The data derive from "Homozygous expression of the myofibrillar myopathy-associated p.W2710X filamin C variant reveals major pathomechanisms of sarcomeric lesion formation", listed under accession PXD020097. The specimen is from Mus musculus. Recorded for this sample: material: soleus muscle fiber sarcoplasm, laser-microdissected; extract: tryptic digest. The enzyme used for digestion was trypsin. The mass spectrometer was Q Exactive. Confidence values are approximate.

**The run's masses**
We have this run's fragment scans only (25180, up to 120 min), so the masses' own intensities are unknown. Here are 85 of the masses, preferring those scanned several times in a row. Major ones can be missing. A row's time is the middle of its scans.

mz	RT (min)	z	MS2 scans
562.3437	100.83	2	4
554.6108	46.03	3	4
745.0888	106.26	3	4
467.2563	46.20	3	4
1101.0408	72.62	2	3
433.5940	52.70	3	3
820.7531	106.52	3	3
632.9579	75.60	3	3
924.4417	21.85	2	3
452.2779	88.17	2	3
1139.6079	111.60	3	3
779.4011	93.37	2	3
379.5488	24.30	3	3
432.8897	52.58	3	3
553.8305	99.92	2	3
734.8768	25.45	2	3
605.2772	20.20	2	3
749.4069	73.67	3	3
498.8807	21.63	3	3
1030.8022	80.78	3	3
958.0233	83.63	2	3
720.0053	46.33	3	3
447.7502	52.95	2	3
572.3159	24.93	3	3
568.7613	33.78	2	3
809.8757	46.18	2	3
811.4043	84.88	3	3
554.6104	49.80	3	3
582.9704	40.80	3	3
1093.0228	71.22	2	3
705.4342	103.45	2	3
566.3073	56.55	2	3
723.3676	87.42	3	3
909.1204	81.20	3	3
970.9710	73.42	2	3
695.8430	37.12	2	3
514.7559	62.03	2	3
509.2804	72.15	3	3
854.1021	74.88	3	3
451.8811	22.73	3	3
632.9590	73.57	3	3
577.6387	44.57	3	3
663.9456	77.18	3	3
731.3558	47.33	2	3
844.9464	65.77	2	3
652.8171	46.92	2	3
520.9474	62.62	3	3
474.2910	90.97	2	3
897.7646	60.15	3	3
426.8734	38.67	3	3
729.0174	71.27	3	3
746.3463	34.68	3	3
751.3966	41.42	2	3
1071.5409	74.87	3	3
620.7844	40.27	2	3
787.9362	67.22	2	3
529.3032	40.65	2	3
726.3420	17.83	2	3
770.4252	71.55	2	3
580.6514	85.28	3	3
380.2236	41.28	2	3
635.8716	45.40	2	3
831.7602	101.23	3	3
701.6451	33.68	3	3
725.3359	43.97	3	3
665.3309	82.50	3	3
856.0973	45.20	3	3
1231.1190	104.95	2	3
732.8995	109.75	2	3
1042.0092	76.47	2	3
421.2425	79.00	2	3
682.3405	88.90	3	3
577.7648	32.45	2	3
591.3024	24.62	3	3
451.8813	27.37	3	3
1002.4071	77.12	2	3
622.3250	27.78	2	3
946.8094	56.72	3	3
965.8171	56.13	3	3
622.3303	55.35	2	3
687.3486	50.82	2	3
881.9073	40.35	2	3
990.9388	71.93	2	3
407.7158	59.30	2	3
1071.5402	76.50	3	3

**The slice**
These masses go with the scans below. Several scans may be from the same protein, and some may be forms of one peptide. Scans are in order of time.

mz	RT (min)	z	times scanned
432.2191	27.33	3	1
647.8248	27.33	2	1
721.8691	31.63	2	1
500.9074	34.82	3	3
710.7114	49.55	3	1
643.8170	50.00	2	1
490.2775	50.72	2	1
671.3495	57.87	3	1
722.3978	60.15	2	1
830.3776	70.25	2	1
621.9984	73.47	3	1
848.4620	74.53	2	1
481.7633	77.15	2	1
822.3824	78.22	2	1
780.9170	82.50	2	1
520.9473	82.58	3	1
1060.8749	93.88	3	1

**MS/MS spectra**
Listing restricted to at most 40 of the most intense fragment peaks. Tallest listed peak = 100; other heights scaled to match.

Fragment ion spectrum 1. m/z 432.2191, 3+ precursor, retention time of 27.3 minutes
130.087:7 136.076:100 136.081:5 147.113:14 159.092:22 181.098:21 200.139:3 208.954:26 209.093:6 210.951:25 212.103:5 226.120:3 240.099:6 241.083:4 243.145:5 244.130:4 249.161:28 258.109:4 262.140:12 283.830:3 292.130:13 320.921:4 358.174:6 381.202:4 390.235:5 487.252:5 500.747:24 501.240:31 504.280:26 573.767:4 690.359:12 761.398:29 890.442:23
Peak assignments:
147.11 → y1
262.14 → y2
390.24 → y3
504.28 → y4
690.36 → y5
761.40 → y6
381.20 → y6++
890.44 → y7
130.09 → y1-NH3
244.13 → y2-H2O
487.25 → y4-NH3
500.75 → y8-H2O++
501.24 → y8-NH3++
249.16 → a2
240.10 → QE-H2O internal
243.15 → NK internal
258.11 → QE internal
292.13 → YQ internal
358.17 → NKD internal
136.08 → immonium Y
159.09 → immonium W
Hits:
- LYQEAWNKDK (prob. 0.99)

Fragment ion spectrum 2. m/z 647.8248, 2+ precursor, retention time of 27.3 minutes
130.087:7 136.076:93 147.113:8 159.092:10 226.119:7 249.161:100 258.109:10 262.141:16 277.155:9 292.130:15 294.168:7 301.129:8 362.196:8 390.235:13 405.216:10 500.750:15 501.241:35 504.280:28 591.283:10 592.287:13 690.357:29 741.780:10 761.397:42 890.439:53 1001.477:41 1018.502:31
Same neutral mass as scan 1, in a different charge state and at about the same time. Shared peaks include that scan's y1, y2, y3, y4, y5, y6 and y7.
Peak assignments:
147.11 → y1
262.14 → y2
390.24 → y3
504.28 → y4
690.36 → y5
761.40 → y6
890.44 → y7
1018.50 → y8
591.28 → y9++
277.16 → b2
405.22 → b3
130.09 → y1-NH3
1001.48 → y8-NH3
500.75 → y8-H2O++
501.24 → y8-NH3++
249.16 → a2
258.11 → QE internal
292.13 → YQ internal
301.13 → WN internal
136.08 → immonium Y
159.09 → immonium W
Hits:
- LYQEAWNKDK (prob. 0.99)

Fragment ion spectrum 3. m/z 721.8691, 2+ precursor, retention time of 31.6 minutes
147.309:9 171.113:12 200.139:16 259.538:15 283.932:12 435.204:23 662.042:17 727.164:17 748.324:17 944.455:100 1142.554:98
Peak assignments:
435.20 → y3
748.32 → y6
944.46 → y8
1142.55 → y10
200.14 → b2
Hits:
- KATPTPVTPDMER (prob. 0.90)

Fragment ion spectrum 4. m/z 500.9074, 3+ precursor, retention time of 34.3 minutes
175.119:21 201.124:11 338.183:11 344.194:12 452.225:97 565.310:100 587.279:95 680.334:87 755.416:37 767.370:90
Peak assignments:
175.12 → y1
338.18 → y2
452.23 → y3
565.31 → y4
680.33 → y5
767.37 → y6
344.19 → b3
587.28 → b5
Hits:
- KNTQDFSDINYR (prob. 0.99)

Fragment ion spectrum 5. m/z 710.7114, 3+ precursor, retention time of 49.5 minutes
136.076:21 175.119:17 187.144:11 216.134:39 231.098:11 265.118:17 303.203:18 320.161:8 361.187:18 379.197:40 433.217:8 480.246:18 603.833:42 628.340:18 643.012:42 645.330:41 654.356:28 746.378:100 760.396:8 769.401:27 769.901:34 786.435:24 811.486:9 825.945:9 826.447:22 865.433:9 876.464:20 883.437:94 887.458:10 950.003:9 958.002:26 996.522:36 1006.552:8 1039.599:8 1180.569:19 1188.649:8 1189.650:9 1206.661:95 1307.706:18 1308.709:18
Peak assignments:
175.12 → y1
645.33 → y6
746.38 → y7
883.44 → y8
996.52 → y9
1206.66 → y11
603.83 → y11++
1307.71 → y12
654.36 → y12++
769.40 → y14++
825.95 → y15++
876.46 → y16++
958.00 → y17++
216.13 → b2
379.20 → b3
480.25 → b4
865.43 → y8-H2O
433.22 → y8-H2O++
1188.65 → y11-H2O
760.40 → y14-H2O++
361.19 → b3-H2O
231.10 → TE internal
265.12 → YT internal
136.08 → immonium Y
769.90 → y14++ M+1
1189.65 → y11-H2O M+1
1308.71 → y12 M+1
Hits:
- SKYTLTETPLLHTAQEAAR (prob. 0.99)

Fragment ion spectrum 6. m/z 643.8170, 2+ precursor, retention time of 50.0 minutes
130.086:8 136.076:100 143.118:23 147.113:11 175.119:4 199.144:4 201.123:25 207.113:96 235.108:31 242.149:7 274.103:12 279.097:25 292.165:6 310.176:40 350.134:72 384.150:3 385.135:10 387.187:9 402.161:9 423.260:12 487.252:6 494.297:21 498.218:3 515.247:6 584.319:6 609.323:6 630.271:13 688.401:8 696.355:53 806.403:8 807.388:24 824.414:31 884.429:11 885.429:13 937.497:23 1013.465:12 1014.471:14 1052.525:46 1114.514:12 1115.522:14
Peak assignments:
147.11 → y1
310.18 → y2
423.26 → y3
494.30 → y4
609.32 → y5
696.36 → y6
824.41 → y7
937.50 → y8
1052.53 → y9
235.11 → b2
350.13 → b3
130.09 → y1-NH3
292.17 → y2-H2O
806.40 → y7-H2O
807.39 → y7-NH3
207.11 → a2
242.15 → LQ internal
274.10 → SDA internal
279.10 → YD internal
387.19 → SDAI internal
402.16 → QSDA internal
136.08 → immonium Y
Hits:
- AYDLQSDAIYK (prob. 0.99)

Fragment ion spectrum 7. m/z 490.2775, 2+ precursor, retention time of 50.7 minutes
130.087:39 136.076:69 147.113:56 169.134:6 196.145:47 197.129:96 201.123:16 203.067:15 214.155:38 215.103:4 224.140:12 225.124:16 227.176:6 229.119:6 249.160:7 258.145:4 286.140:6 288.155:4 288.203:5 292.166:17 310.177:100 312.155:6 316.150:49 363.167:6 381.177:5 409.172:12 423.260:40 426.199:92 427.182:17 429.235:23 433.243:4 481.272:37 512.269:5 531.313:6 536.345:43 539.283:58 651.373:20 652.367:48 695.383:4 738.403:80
Peak assignments:
147.11 → y1
310.18 → y2
423.26 → y3
536.35 → y4
651.37 → y5
738.40 → y6
130.09 → y1-NH3
292.17 → y2-H2O
224.14 → b2-H2O
225.12 → b2-NH3
312.16 → b3-NH3
426.20 → b4-H2O
427.18 → b4-NH3
539.28 → b5-H2O
652.37 → b6-H2O
214.16 → a2
481.27 → prec-H2O++
201.12 → IS internal
203.07 → SD internal
227.18 → IL internal
229.12 → DI internal
316.15 → ISD internal
429.24 → ISDI internal
136.08 → immonium Y
Hits:
- QISDILYK (prob. 0.99)

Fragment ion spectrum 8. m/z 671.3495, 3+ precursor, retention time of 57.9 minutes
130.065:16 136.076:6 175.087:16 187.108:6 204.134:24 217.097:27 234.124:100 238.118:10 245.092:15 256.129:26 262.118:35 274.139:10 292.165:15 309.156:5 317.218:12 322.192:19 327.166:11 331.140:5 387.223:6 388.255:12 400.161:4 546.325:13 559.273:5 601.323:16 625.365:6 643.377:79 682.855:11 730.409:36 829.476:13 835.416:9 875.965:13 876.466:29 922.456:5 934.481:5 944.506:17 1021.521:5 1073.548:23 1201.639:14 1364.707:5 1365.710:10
Peak assignments:
204.13 → y2
317.22 → y3
388.26 → y4
546.33 → y6
643.38 → y7
322.19 → y7++
730.41 → y8
829.48 → y9
944.51 → y10
1073.55 → y11
1201.64 → y12
601.32 → y12++
1364.71 → y13
682.86 → y13++
875.97 → y17++
262.12 → b2
187.11 → y2-NH3
625.37 → y7-H2O
245.09 → b2-NH3
331.14 → b3-H2O
234.12 → a2
238.12 → PGT-H2O internal
256.13 → PGT internal
274.14 → SSV internal
292.17 → YK internal
327.17 → PGTA internal
387.22 → SSVL internal
136.08 → immonium Y
Hits:
- NFSSVLYKEDVSPGTAIGK (prob. 0.99)

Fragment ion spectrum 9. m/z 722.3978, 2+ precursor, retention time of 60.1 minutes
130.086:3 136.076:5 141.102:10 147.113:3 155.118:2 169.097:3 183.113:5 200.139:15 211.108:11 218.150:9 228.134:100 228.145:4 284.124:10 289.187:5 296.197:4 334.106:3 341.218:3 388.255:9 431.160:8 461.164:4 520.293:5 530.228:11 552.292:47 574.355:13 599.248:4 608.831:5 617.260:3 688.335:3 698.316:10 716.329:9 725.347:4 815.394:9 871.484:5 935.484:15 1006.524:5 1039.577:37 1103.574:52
Peak assignments:
147.11 → y1
218.15 → y2
289.19 → y3
388.26 → y4
574.36 → y6
935.48 → y9
1006.52 → y10
1103.57 → y11
552.29 → y11++
608.83 → y12++
228.13 → b2
341.22 → b3
130.09 → y1-NH3
871.48 → y9-CH4SO
1039.58 → y11-CH4SO
520.29 → y11-CH4SO++
211.11 → b2-NH3
200.14 → a2
141.10 → PA-CO internal
169.10 → PA internal
284.12 → PAD internal
334.11 → ADM[+15.9949] internal
431.16 → PADM[+15.9949] internal
530.23 → PADM[+15.9949]V internal
617.26 → PADM[+15.9949]VS internal
Hits:
- INIPADM[+15.9949]VSVVAAK (prob. 0.99)

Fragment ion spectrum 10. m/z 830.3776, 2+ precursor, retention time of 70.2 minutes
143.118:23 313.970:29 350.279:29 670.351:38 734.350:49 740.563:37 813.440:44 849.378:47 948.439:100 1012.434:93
Peak assignments:
734.35 → y6
849.38 → y7
1012.43 → y8
670.35 → y6-CH4SO
948.44 → y8-CH4SO
143.12 → a2
Hits:
- GLGC[+57.0215]FLYDTPDM[+15.9949]VR (prob. 0.60)

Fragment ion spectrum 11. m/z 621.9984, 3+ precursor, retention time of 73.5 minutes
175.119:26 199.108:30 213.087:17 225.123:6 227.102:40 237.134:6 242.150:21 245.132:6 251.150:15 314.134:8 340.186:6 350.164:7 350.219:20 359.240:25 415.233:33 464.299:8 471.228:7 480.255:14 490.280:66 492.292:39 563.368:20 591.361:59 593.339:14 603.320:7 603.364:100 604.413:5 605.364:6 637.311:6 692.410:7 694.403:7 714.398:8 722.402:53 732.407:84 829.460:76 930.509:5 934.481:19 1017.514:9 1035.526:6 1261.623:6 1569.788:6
Peak assignments:
175.12 → y1
359.24 → y3
490.28 → y4
603.36 → y5
732.41 → y6
829.46 → y7
415.23 → y7++
930.51 → y8
637.31 → y11++
242.15 → b2
492.29 → b4
591.36 → b5
722.40 → b6
934.48 → b8
1035.53 → b9
1261.62 → b11
714.40 → y6-H2O
225.12 → b2-NH3
1017.51 → b9-H2O
464.30 → a4
563.37 → a5
694.40 → a6
199.11 → TP internal
213.09 → PD internal
227.10 → PE internal
237.13 → HV internal
245.13 → IM internal
251.15 → IH internal
314.13 → PDT internal
340.19 → PEI internal
350.22 → IHV internal
471.23 → PEIM internal
Hits:
- IQIHVMPDTPEIMLAR (prob. 0.99)

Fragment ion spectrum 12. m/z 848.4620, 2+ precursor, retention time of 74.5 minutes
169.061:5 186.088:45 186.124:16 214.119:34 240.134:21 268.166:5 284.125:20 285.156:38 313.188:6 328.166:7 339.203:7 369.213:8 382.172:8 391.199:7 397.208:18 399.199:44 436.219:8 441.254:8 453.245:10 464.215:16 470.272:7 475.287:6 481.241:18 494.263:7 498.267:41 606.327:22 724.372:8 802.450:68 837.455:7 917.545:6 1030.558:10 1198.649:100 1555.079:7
Peak assignments:
475.29 → y4
606.33 → y5
802.45 → y7
1030.56 → y9
1198.65 → y11
186.09 → b2
285.16 → b3
399.20 → b4
498.27 → b5
169.06 → b2-NH3
382.17 → b4-NH3
481.24 → b5-NH3
470.27 → a5
186.12 → NV-CO internal
214.12 → NV internal
268.17 → VPA internal
284.13 → PAD internal
313.19 → VNV internal
328.17 → PVM internal
397.21 → PADI internal
441.25 → IPVM internal
494.26 → PADIP internal
Hits:
- ANVNVPADIPVMLQSK (prob. 0.99)

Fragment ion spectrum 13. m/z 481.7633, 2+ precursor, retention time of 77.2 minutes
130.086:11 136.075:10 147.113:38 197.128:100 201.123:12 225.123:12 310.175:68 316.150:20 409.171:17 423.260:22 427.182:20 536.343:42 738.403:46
Relative to scan 7, this peptide measures about 17.03 Da lighter. Shared peaks include scan 7's y1, y2, y3, y4 and y6.
Peak assignments:
147.11 → y1
310.18 → y2
423.26 → y3
536.34 → y4
738.40 → y6
225.12 → b2
427.18 → b4
130.09 → y1-NH3
409.17 → b4-H2O
197.13 → a2
201.12 → IS internal
316.15 → ISD internal
136.08 → immonium Y
Hits:
- [-17.0265]-QISDILYK (prob. 0.99)

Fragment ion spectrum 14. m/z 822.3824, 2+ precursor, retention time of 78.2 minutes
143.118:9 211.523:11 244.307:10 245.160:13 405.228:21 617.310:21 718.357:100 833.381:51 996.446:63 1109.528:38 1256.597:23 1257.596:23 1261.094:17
Peak assignments:
405.23 → y3
617.31 → y5
718.36 → y6
833.38 → y7
996.45 → y8
1109.53 → y9
1256.60 → y10
143.12 → a2
1257.60 → y10 M+1
Hits:
- GLGC[+57.0215]FLYDTPDMVR (prob. 0.99)

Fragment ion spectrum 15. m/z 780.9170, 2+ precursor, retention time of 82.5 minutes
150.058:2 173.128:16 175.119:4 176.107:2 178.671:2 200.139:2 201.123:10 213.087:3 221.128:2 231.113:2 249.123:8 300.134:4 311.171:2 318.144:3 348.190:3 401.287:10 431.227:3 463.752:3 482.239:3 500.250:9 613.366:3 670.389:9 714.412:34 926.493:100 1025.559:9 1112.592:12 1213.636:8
Peak assignments:
175.12 → y1
401.29 → y3
613.37 → y5
714.41 → y6
926.49 → y8
463.75 → y8++
1025.56 → y9
1112.59 → y10
1213.64 → y11
201.12 → b2
348.19 → b3
431.23 → b4-H2O
173.13 → a2
213.09 → PD internal
221.13 → FT-CO internal
231.11 → FT-H2O internal
249.12 → FT internal
Hits:
- SIFTSVPDTPDLLR (prob. 0.99)

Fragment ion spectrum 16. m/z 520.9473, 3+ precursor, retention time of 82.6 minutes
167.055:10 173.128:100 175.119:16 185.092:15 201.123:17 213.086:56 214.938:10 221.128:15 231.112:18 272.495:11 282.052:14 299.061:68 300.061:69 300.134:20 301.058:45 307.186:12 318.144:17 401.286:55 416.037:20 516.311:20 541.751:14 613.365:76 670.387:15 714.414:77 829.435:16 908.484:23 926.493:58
The same neutral mass as scan 15, in a different charge state and at about the same time. Shared peaks include scan 15's b2, y1, y3, y5, y6 and y8.
Peak assignments:
175.12 → y1
401.29 → y3
516.31 → y4
613.37 → y5
307.19 → y5++
714.41 → y6
829.44 → y7
926.49 → y8
201.12 → b2
908.48 → y8-H2O
173.13 → a2
185.09 → PD-CO internal
213.09 → PD internal
Hits:
- SIFTSVPDTPDLLR (prob. 0.99)

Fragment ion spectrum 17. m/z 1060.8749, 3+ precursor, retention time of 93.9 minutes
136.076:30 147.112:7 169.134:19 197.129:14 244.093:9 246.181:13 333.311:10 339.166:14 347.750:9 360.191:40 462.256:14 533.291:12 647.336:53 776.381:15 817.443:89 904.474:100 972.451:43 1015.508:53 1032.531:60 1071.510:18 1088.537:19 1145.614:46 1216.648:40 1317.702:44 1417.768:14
Peak assignments:
147.11 → y1
246.18 → y2
462.26 → y4
533.29 → y5
647.34 → y6
817.44 → y8
904.47 → y9
1032.53 → y10
1145.61 → y11
1216.65 → y12
1317.70 → y13
244.09 → b2
1088.54 → b9
1015.51 → y10-NH3
339.17 → b3-H2O
1071.51 → b9-NH3
169.13 → PV-CO internal
197.13 → PV internal
360.19 → PVY internal
136.08 → immonium Y
Hits:
- ENLQNYNLVTDTPVYVTALQSGINASEVK (prob. 0.90)

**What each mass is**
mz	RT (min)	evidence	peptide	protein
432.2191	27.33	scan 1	LYQEAWNKDK	Neb
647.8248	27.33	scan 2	LYQEAWNKDK	Neb
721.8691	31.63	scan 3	KATPTPVTPDMER	Neb
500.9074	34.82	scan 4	KNTQDFSDINYR	Neb
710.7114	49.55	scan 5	SKYTLTETPLLHTAQEAAR	Neb
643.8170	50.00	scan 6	AYDLQSDAIYK	Neb
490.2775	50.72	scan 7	QISDILYK	Neb
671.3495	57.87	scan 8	NFSSVLYKEDVSPGTAIGK	Neb
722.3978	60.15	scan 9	INIPADM[+15.9949]VSVVAAK	Neb
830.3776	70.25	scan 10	GLGC[+57.0215]FLYDTPDM[+15.9949]VR (uncertain)	Neb, if the peptide is right
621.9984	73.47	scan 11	IQIHVMPDTPEIMLAR	Neb
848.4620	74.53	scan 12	ANVNVPADIPVMLQSK	Neb
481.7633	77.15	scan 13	[-17.0265]-QISDILYK	Neb
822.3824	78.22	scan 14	GLGC[+57.0215]FLYDTPDMVR	Neb
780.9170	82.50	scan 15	SIFTSVPDTPDLLR	Neb
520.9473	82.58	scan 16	SIFTSVPDTPDLLR	Neb
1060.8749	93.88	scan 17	ENLQNYNLVTDTPVYVTALQSGINASEVK	Neb

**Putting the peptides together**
- Scans 1, 2, 3, 4, 5, 6, 7, 8, 9, 11, 12, 13, 14, 15, 16 and 17: 13 peptides of Nebulin (Neb, A0A571BF46). These scans cover residues 3213-3228, 4175-4184, 4428-4443, 4585-4595, 4913-4931, 5023-5036, 5364-5392, 5824-5837, 5894-5907, 6194-6201, 6872-6890, 7194-7206 and 7280-7291 of its 7488 residues. Scan 10 may belong here too.